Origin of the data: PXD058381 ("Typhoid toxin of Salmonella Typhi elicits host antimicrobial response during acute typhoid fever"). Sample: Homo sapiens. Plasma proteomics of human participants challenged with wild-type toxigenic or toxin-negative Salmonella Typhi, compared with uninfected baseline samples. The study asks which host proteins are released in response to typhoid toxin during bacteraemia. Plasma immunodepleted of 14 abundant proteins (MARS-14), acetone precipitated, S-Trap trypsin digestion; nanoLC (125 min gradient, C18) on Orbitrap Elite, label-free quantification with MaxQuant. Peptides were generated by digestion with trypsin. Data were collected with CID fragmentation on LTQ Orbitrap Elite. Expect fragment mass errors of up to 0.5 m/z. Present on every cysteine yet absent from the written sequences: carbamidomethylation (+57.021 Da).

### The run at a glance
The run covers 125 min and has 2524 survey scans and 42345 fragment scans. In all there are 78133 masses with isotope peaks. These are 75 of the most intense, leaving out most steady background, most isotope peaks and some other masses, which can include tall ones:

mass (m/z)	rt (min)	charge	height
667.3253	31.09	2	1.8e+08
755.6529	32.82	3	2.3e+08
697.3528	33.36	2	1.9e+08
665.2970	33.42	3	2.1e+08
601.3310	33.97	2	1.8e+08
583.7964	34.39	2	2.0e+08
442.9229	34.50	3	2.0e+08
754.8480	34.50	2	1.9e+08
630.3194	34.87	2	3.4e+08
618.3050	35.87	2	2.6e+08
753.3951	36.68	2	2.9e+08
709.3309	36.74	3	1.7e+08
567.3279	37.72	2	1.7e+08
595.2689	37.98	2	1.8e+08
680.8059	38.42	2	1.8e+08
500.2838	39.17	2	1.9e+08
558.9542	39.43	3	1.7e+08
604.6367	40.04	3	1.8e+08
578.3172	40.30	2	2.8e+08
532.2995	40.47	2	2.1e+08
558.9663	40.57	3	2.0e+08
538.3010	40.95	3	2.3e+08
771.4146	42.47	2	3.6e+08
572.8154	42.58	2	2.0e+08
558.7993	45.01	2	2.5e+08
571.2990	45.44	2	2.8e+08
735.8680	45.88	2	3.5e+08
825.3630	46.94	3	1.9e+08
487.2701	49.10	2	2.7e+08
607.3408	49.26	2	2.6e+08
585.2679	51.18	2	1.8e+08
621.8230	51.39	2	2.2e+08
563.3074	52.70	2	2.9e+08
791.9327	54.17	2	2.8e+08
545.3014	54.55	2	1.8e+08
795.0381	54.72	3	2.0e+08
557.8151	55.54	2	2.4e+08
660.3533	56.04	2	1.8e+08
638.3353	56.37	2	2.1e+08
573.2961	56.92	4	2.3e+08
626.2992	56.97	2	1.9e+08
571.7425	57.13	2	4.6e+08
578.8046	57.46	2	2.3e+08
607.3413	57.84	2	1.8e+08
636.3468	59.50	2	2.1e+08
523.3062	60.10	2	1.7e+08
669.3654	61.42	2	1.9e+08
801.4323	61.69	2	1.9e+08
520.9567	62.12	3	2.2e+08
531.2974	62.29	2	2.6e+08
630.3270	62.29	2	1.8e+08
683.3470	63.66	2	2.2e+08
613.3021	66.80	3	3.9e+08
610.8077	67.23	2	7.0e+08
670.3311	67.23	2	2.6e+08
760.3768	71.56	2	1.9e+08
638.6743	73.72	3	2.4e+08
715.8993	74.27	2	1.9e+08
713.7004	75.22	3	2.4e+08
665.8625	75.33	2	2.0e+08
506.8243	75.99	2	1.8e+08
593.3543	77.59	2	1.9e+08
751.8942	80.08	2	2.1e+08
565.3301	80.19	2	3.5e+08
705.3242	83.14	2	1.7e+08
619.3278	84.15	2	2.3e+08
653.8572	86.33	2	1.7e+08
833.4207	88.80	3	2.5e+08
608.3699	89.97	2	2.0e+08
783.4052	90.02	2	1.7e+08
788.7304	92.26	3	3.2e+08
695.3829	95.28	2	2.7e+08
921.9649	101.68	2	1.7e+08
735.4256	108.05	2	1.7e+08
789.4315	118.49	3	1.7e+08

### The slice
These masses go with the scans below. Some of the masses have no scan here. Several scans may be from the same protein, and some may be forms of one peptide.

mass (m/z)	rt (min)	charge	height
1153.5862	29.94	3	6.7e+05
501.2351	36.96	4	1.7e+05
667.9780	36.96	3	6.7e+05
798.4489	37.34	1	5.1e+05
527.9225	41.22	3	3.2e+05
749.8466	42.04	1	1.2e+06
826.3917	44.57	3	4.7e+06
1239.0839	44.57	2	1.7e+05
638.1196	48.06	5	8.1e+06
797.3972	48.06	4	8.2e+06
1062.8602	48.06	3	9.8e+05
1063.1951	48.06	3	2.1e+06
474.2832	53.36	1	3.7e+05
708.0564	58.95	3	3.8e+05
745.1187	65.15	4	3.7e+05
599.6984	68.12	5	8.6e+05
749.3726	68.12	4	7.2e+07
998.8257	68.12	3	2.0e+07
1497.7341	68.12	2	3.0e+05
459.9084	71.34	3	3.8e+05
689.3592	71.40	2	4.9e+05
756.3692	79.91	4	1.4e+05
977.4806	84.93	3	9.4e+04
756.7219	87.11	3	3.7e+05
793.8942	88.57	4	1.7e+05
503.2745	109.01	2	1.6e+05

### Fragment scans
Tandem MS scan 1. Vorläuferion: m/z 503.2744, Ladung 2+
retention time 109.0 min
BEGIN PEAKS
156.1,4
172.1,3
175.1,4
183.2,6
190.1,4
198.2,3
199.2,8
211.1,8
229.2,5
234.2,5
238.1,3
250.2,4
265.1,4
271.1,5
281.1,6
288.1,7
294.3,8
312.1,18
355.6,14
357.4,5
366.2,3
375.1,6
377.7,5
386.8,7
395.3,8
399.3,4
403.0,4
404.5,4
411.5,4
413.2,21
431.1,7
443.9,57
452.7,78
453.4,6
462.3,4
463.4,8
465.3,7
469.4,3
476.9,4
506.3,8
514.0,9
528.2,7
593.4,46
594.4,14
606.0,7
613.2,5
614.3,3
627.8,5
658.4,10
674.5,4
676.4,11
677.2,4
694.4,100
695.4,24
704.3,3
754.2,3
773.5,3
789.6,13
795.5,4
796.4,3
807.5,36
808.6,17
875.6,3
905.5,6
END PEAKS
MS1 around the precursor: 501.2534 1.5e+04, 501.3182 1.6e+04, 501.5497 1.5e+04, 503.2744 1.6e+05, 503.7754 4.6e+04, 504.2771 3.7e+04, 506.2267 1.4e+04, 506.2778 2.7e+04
Identified fragments:
694.4 → y6
452.7 → y8++
443.9 → y8-H2O++
593.4 → y5
807.5 → y7
695.4 → y6 13C
413.2 → b4
312.1 → b3
808.6 → y7 13C
594.4 → y5 13C
676.4 → y6-H2O
506.3 → y4
199.2 → b2
395.3 → b4-H2O
175.1 → y1
Top hit: TPLTSMSIR
P(correct): 99%

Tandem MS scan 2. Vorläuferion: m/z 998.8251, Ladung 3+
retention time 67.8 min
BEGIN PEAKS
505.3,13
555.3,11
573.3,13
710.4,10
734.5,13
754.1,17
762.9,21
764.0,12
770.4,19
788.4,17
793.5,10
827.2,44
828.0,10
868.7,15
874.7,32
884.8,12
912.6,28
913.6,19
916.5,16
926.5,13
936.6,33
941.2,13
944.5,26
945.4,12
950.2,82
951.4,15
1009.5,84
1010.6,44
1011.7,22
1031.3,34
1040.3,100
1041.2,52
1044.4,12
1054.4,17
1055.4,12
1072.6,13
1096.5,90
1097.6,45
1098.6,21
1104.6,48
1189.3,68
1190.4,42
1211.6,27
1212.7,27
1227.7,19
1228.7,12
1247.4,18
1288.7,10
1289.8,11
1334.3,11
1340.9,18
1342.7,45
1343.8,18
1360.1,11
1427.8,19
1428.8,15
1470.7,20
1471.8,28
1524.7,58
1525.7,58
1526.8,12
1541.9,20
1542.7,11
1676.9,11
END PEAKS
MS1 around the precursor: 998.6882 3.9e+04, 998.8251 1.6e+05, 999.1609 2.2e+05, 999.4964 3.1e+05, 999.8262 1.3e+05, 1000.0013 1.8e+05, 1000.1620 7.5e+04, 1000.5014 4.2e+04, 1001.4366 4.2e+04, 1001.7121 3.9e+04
Identified fragments:
1040.3 → y19++
1096.5 → y10
1009.5 → y9
950.2 → b18++
1189.3 → y22++
1524.7 → y14
1525.7 → y14 13C
1097.6 → y10 13C
1342.7 → b13
1010.6 → y9 13C
827.2 → y15++
936.6 → y26+++
912.6 → y8 or y25+++
1211.6 → y11 or b23++
762.9 → y14++
1470.7 → b14
1227.7 → b12
770.4 → b8-H2O
1427.8 → y13
1343.8 → b13 13C
1340.9 → y12
754.1 → y14-H2O++
788.4 → b8
916.5 → b9
1428.8 → y13 13C
505.3 → y9++
573.3 → y5
884.8 → y16++
1228.7 → b12 13C
555.3 → y5-H2O
828.0 → b16++
Top hit: GMADQDGLKPTIDKPSEDSPPLEMLGPR
P(correct): 99%

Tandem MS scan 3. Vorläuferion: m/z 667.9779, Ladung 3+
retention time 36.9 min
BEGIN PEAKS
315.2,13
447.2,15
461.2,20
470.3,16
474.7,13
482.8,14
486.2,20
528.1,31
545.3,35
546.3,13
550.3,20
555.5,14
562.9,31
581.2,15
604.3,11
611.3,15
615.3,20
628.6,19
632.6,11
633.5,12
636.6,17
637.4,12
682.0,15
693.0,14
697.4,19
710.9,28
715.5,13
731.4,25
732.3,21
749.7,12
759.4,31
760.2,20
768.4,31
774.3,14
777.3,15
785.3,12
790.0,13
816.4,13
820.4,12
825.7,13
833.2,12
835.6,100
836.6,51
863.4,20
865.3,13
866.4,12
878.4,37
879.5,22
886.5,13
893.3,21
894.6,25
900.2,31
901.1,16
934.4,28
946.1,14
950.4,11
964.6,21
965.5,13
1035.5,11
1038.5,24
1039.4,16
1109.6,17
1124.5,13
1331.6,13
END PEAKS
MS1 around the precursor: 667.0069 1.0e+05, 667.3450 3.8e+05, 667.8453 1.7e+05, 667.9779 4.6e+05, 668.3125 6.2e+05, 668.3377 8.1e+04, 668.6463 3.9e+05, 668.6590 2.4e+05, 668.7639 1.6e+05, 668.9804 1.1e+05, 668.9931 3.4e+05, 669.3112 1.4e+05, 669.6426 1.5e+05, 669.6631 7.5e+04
Identified fragments:
835.6 → b14++
878.4 → b7
545.3 → y5
562.9 → y10++
900.2 → b15++
731.4 → b6
1038.5 → b8
879.5 → b7 13C
964.6 → y9
486.2 → b4
1109.6 → b9
636.6 → y11++
1039.4 → b8 13C
447.2 → y8++
482.8 → y9++
555.5 → b9++
546.3 → y5 13C
816.4 → y14++
1124.5 → y10
315.2 → y3-H2O
965.5 → y9 13C
Top hit: RITDNMFCAGYKPDEGK
P(correct): 99%

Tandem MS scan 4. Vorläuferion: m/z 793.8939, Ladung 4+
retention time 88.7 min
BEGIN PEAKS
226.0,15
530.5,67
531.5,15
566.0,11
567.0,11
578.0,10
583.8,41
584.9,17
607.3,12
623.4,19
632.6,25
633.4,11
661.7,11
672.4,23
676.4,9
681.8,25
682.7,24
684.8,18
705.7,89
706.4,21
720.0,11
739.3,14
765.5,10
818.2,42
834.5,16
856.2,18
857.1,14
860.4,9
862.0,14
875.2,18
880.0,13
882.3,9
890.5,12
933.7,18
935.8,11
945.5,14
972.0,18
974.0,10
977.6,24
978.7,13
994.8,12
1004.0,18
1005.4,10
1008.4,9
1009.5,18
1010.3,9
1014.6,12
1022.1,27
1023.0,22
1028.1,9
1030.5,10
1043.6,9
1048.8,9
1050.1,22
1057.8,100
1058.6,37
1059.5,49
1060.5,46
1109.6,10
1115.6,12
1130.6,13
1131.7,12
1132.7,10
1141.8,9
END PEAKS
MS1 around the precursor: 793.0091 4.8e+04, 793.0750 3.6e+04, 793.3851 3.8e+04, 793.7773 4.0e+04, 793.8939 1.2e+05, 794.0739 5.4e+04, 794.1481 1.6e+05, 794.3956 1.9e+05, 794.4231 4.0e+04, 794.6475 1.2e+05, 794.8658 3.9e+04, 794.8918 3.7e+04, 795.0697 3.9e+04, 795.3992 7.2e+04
Identified fragments:
1057.8 → b18++
705.7 → b18+++
530.5 → y9++
1059.5 → y9
583.8 → b15+++
1022.1 → b17++
875.2 → b15++
834.5 → y7
226.0 → b2-H2O
945.5 → y8-NH3
1130.6 → y10
890.5 → y15++
607.3 → y5
566.0 → y10++
Top hit: DKICDLLVANNHFAHFFAPQNLTNMNK
P(correct): 90%

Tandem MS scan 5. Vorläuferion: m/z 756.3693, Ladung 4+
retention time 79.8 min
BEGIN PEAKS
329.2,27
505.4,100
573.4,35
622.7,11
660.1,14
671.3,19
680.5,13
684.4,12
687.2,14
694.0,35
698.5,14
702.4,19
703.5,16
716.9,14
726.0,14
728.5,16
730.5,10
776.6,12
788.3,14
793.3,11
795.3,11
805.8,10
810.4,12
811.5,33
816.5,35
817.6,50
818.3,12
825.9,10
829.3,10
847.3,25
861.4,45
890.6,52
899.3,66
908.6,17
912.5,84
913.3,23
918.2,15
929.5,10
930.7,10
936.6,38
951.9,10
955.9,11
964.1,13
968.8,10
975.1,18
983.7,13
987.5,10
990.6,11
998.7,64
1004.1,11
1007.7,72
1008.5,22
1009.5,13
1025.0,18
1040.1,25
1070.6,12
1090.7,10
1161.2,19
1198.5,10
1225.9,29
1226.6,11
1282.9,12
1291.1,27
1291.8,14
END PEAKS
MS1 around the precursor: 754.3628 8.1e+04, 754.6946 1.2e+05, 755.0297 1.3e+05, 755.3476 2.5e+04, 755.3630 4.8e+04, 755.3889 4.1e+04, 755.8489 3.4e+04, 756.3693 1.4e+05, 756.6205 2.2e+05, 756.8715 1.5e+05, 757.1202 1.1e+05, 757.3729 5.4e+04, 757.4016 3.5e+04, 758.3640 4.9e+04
Relative to scan 2, this peptide measures about 27.99 Da heavier. The peaks in common include that scan's y5, y9++, y19++ and y26+++. Shifted by that mass, divided by the ion's charge: scan 2's b8 to 816.5, b18++ to 964.1.
Identified fragments:
505.4 → y9++
912.5 → y8
1007.7 → b19++
998.7 → b19-H2O++
817.6 → b23+++
861.4 → b24+++
936.6 → y26+++
573.4 → y5
694.0 → y19+++
816.5 → b8
1225.9 → b23++
329.2 → y3
1291.1 → b24++
1040.1 → y19++
913.3 → y8 13C
702.4 → y6
964.1 → b18++
684.4 → y6-H2O
Top hit: [+27.9949]-GMADQDGLKPTIDKPSEDSPPLEMLGPR
P(correct): 65%

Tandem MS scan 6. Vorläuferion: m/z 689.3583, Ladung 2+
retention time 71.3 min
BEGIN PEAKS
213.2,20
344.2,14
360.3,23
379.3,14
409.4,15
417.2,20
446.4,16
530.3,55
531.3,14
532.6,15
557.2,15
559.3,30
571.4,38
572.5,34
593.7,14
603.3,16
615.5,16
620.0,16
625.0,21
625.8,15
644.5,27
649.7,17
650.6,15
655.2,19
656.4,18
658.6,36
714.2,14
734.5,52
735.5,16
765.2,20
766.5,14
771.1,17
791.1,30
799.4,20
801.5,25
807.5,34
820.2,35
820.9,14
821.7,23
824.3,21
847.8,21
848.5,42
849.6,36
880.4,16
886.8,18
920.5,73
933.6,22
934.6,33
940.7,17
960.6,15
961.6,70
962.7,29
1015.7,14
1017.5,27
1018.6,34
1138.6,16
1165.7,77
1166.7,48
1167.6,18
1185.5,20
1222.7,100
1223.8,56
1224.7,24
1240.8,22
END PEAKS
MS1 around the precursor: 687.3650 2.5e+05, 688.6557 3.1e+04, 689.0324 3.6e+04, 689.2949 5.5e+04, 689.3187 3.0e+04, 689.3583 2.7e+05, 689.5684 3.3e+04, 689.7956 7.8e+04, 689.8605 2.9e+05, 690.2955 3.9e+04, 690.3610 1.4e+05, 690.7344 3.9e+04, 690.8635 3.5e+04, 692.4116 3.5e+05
Identified fragments:
1222.7 → b11
1165.7 → b10
920.5 → y8
961.6 → b8
1223.8 → b11 13C
530.3 → y5
734.5 → b6
1166.7 → b10 13C
848.5 → b7
571.4 → b5
807.5 → y7
1018.6 → b9
962.7 → b8 13C
644.5 → y6
1017.5 → y9
360.3 → y3
933.6 → a8
417.2 → y4
213.2 → y2
735.5 → b6 13C
531.3 → y5 13C
344.2 → b3-NH3
Top hit: GRFPLYNLGFGH
P(correct): 99%

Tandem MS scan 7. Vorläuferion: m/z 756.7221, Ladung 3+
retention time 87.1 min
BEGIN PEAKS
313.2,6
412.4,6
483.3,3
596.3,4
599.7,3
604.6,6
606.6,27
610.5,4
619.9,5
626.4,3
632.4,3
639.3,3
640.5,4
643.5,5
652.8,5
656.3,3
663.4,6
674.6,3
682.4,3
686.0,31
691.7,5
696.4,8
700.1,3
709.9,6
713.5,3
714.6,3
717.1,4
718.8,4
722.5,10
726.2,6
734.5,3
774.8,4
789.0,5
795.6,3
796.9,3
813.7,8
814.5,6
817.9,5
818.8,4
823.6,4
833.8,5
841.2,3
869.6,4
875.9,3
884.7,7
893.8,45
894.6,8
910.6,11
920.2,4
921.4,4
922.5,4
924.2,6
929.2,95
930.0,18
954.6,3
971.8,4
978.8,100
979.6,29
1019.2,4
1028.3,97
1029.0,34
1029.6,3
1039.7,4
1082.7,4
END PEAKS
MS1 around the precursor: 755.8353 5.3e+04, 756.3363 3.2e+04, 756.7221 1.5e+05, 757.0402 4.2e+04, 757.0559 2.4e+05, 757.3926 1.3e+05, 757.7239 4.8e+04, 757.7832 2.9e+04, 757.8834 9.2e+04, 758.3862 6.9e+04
Identified fragments:
978.8 → y17++
1028.3 → y18++
929.2 → y16++
893.8 → y15++
686.0 → y18+++
606.6 → y10++
313.2 → b3
412.4 → b4
643.5 → b6
483.3 → b5
Top hit: NVVVACEN[+0.9840]GLPVHLDQSIFR
P(correct): 75%
Runners-up: NVVVACENGLPVHLDQ[+0.9840]SIFR - 10%
These differ only in where the modification sits.

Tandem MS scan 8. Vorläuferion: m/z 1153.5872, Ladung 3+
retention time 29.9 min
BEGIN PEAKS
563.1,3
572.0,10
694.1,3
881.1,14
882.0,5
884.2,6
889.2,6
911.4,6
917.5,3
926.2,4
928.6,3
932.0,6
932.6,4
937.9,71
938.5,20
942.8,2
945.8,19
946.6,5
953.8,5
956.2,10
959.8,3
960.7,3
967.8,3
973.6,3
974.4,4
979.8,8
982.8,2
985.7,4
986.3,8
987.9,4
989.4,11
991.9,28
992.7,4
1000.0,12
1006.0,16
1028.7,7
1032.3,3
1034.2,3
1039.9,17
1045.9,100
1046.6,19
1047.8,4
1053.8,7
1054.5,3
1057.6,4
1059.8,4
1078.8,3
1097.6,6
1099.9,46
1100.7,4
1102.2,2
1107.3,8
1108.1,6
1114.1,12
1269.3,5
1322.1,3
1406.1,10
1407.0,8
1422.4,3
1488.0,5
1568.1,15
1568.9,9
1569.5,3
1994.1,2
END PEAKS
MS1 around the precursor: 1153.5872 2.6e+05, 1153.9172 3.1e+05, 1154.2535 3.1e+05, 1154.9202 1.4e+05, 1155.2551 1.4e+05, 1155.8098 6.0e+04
Identified fragments:
991.9 → y18-H2O++
945.8 → b9
979.8 → y9
1078.8 → y19++
959.8 → b18++
Top hit: ARSEDTGLDSVATRTPMEHVTPKPETHLASPK
P(correct): 30%
Runners-up: SASVGPPMEESVAHAVAAVGSRLYISGGFGGVALGR as its M+2 isotope - 10%
More than one sequence is compatible with the scan.

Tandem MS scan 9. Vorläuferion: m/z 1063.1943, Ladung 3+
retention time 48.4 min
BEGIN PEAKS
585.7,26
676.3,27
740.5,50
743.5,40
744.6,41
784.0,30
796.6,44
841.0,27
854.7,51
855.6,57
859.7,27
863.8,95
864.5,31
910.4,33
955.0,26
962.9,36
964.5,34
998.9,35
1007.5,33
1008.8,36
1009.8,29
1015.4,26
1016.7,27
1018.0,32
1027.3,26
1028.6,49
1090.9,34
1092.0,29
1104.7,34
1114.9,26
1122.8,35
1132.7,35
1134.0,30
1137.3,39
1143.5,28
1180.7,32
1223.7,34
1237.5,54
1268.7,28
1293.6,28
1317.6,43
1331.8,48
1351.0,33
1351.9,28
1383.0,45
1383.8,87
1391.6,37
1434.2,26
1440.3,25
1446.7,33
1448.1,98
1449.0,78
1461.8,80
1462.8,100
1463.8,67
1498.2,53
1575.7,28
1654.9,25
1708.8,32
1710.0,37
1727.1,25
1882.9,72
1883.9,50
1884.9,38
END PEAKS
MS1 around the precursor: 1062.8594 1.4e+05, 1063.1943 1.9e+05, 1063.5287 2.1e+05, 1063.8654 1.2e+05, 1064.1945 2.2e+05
Identified fragments:
1448.1 → y25++ or b26++
863.8 → b15++
1461.8 → y13
1237.5 → b22++
740.5 → b13++
1317.6 → y23++
1137.3 → b20++
1391.6 → y24++
962.9 → b17++
998.9 → y26+++
1223.7 → b11
1090.9 → y19++
1351.0 → b24++
1007.5 → b9
1708.8 → y15
1180.7 → b21++
784.0 → b14++
1293.6 → b23++
676.3 → b12++
1016.7 → y9
Top hit: GHVLFRPTVSQ[+0.9840]QQSCPTCSTSLLNGHFK
P(correct): 60%
Runners-up: GHVLFRPTVSQQ[+0.9840]QSCPTCSTSLLNGHFK - 20%; GHVLFRPTVSQQQ[+0.9840]SCPTCSTSLLNGHFK - 5%
These differ only in where the modification sits.

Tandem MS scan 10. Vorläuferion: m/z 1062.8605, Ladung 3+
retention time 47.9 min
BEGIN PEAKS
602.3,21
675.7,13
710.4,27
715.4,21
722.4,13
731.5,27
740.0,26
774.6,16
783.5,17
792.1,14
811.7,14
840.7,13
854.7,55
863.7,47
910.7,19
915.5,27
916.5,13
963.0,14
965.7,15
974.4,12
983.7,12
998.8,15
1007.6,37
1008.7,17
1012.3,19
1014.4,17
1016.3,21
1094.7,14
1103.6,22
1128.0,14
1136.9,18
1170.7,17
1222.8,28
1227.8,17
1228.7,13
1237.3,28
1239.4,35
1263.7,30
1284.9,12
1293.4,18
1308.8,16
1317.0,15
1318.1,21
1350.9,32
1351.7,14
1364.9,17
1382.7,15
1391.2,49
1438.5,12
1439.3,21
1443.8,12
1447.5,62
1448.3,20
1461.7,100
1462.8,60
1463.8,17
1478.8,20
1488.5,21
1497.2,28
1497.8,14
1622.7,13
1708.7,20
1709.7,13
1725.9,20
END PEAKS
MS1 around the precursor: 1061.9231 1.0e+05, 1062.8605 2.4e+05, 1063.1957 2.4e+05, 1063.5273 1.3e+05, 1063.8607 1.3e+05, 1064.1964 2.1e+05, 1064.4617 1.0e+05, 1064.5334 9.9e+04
Identified fragments:
1461.7 → y13
1447.5 → y25++ or b26++
1462.8 → y13 13C
854.7 → y15++ or b15-H2O++
863.7 → b15++
1007.6 → b9
1239.4 → y22++
1263.7 → y11
1222.8 → b11
710.4 → b6
731.5 → y13++
915.5 → y8
740.0 → b13++
1103.6 → y10
602.3 → y5
715.4 → y6
1478.8 → b13
1708.7 → y15
1725.9 → b15
1293.4 → b23++
783.5 → b14++
1008.7 → b9 13C
1227.8 → b22-H2O++
774.6 → b14-H2O++
963.0 → b17++
1094.7 → b10
811.7 → y14++
916.5 → y8 13C
1709.7 → y15 13C
Top hit: GHVLFRPTVSQQQSCPTCSTSLLNGHFK
P(correct): 99%

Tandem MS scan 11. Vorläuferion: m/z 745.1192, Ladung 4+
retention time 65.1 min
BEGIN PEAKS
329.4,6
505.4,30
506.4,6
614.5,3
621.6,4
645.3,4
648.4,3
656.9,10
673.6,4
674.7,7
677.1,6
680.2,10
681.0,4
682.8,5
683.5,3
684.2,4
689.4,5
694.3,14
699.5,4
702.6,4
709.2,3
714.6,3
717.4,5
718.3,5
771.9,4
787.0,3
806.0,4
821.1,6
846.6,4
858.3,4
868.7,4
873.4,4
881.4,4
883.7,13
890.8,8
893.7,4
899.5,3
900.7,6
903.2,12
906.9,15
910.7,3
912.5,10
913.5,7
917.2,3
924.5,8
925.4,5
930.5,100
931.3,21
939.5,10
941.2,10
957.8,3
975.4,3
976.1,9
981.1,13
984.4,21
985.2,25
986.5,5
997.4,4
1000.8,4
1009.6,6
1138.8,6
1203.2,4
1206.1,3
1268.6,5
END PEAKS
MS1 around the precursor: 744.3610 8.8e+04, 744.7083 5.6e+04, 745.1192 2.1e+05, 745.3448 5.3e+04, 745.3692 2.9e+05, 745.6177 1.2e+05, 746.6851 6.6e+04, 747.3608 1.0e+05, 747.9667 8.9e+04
Identified fragments: no ion series assigned
Top hit: no confident match

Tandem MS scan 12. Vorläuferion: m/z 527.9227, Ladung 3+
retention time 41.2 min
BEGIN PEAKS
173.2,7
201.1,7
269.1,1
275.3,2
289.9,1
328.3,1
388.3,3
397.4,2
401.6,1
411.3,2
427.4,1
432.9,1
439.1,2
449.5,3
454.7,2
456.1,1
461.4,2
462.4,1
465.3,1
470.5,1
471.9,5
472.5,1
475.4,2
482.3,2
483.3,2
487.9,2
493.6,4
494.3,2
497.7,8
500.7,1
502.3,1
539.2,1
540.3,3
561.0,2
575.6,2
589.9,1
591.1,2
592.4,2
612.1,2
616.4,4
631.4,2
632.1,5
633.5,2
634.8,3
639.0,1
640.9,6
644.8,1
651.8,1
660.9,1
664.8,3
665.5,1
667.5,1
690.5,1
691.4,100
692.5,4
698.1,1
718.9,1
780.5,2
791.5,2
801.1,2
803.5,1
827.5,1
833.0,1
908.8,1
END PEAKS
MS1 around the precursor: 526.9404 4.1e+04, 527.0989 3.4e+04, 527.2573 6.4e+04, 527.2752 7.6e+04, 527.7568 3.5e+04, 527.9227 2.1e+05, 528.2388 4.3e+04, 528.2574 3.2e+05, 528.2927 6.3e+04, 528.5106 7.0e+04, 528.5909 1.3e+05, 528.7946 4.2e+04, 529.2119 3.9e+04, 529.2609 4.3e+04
Identified fragments:
691.4 → y11++
173.2 → a2
201.1 → b2
640.9 → y10++
561.0 → y9++
Top hit: SITCLVDEEEMKK
P(correct): 99%

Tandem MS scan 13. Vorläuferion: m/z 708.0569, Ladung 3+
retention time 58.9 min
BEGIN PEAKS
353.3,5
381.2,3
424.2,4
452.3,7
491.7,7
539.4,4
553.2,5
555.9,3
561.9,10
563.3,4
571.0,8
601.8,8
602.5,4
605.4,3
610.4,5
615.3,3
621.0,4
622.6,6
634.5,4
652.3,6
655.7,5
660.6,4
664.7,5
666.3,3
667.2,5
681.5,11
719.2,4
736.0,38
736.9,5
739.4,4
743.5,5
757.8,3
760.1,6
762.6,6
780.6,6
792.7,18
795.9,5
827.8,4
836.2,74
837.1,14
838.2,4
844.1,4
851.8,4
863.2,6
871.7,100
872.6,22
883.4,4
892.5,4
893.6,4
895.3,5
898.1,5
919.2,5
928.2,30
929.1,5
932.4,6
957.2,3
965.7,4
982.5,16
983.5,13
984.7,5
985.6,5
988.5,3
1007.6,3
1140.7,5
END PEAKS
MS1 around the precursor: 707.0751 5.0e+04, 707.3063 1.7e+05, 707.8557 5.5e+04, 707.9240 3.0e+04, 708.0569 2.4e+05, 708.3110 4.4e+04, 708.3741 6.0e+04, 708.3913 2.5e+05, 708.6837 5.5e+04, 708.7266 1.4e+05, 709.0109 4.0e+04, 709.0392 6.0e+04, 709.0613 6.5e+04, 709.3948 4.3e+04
Identified fragments:
871.7 → y18++
836.2 → y17++
736.0 → y15++
928.2 → y19++
792.7 → y16++
982.5 → y10
983.5 → y10 13C
561.9 → b12-H2O++
571.0 → b12++
452.3 → b5
652.3 → b7
1140.7 → b12
739.4 → b8
539.4 → b6
883.4 → b10
381.2 → b4
988.5 → b21++
Top hit: GPLLASLSGSTRPPPIEASSGK
P(correct): 99%

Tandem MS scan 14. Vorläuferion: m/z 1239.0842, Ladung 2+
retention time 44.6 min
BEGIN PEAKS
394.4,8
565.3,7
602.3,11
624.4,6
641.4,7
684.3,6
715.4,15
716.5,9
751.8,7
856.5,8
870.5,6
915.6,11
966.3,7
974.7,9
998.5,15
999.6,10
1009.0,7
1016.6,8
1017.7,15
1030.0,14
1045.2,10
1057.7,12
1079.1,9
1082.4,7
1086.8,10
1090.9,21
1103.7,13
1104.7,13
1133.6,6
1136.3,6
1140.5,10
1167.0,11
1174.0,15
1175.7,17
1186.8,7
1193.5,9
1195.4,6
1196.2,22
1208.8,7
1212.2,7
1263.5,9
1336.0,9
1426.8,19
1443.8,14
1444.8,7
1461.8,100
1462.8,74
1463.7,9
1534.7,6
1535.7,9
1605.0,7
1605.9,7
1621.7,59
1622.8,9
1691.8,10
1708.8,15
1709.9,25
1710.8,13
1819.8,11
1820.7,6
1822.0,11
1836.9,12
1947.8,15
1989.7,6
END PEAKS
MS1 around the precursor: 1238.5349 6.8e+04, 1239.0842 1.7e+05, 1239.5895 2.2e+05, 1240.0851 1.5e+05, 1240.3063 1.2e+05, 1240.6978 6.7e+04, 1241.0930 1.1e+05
Relative to scan 10, the neutral mass is about 709.41 Da lighter. Recurring here: that scan's y5, y6, y8, y10, y13 and y15.
Identified fragments:
1461.8 → y13
1462.8 → y13 13C
1621.7 → y14
1090.9 → y19++
715.4 → y6
1708.8 → y15
998.5 → b9-H2O
1947.8 → y17-NH3
1103.7 → y10
1836.9 → y16
1819.8 → y16-NH3
915.6 → y8
602.3 → y5
999.6 → b9-H2O 13C
1691.8 → y15-NH3
1622.8 → y14 13C
716.5 → y6 13C
856.5 → b8
641.4 → b6
624.4 → b6-NH3
1820.7 → y16-NH3 13C
1534.7 → a14
Top hit: PTVSQQQSCPTCSTSLLNGHFK
P(correct): 99%

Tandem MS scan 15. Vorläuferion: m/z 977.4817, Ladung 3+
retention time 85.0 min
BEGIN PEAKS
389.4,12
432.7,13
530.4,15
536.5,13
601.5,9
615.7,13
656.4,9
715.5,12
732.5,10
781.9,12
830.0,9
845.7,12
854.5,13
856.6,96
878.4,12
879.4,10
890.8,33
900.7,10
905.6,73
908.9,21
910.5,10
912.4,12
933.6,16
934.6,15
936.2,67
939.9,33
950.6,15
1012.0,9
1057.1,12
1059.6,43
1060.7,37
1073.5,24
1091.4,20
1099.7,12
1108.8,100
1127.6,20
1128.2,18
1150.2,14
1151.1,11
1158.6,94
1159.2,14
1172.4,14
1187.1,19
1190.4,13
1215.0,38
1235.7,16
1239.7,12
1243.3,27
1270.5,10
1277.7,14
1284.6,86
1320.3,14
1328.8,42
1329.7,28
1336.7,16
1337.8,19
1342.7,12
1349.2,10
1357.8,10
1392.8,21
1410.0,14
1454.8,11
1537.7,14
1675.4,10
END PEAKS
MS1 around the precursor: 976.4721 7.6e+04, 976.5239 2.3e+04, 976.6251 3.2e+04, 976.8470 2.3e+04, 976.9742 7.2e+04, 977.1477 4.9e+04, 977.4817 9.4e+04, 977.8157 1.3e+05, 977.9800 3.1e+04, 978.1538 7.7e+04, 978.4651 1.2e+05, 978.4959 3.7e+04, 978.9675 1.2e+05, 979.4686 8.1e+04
Identified fragments:
1108.8 → y19++
1158.6 → y20++
936.2 → b16++
1059.6 → y9
1328.8 → y23++
1215.0 → y21++
1060.7 → y9 13C
890.8 → y15++ or b23+++
939.9 → y24+++
1073.5 → y18++
1392.8 → b24++
530.4 → y9++
1277.7 → y11
1320.3 → y23-H2O++
781.9 → y13++
Top hit: ICDLLVANN[+0.9840]HFAHFFAPQNLTNMNK
P(correct): 25%
Runners-up: ICDLLVAN[+0.9840]NHFAHFFAPQNLTNMNK - 15%; ICDLLVANNHFAHFFAPQNLTN[+0.9840]MNK - 10%; ICDLLVANNHFAHFFAPQN[+0.9840]LTNMNK - 5%
These differ only in where the modification sits.

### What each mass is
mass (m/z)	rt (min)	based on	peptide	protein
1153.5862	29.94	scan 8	ARSEDTGLDSVATRTPMEHVTPKPETHLASPK (only a guess)	-
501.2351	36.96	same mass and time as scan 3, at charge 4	RITDNMFCAGYKPDEGK	F2
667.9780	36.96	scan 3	RITDNMFCAGYKPDEGK	F2
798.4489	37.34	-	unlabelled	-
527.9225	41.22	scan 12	SITCLVDEEEMKK	ITIH1
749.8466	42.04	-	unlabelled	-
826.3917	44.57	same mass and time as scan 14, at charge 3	PTVSQQQSCPTCSTSLLNGHFK	ITIH1
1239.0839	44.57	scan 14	PTVSQQQSCPTCSTSLLNGHFK	ITIH1
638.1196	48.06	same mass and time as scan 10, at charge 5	GHVLFRPTVSQQQSCPTCSTSLLNGHFK	ITIH1
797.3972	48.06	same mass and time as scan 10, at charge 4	GHVLFRPTVSQQQSCPTCSTSLLNGHFK	ITIH1
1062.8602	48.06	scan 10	GHVLFRPTVSQQQSCPTCSTSLLNGHFK	ITIH1
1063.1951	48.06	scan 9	GHVLFRPTVSQ[+0.9840]QQSCPTCSTSLLNGHFK (site uncertain)	ITIH1
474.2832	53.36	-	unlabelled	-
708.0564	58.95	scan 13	GPLLASLSGSTRPPPIEASSGK	MEGF8
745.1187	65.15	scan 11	unlabelled	-
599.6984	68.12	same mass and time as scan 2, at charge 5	GMADQDGLKPTIDKPSEDSPPLEMLGPR	ITIH1
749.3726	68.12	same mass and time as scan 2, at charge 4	GMADQDGLKPTIDKPSEDSPPLEMLGPR	ITIH1
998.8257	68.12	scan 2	GMADQDGLKPTIDKPSEDSPPLEMLGPR	ITIH1
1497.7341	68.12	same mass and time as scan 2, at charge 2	GMADQDGLKPTIDKPSEDSPPLEMLGPR	ITIH1
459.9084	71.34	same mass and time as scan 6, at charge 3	GRFPLYNLGFGH	ITIH1
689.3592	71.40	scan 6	GRFPLYNLGFGH	ITIH1
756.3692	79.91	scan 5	[+27.9949]-GMADQDGLKPTIDKPSEDSPPLEMLGPR (uncertain)	ITIH1, if the peptide is right
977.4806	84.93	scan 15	ICDLLVANN[+0.9840]HFAHFFAPQNLTNMNK (only a guess)	ITIH1, if the peptide is right
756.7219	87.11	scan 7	NVVVACEN[+0.9840]GLPVHLDQSIFR (site uncertain)	ANG
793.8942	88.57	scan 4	DKICDLLVANNHFAHFFAPQNLTNMNK	ITIH1
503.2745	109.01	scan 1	TPLTSMSIR	ITIH1

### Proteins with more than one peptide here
- Scans 1, 2, 4, 6, 9, 10, 12 and 14: 7 peptides of Inter-alpha-trypsin inhibitor heavy chain H1 (ITIH1, P19827). These scans cover residues 230-257, 265-291, 426-437, 537-549 and 604-640 of its 911 residues. Scans 5 and 15 may belong here too.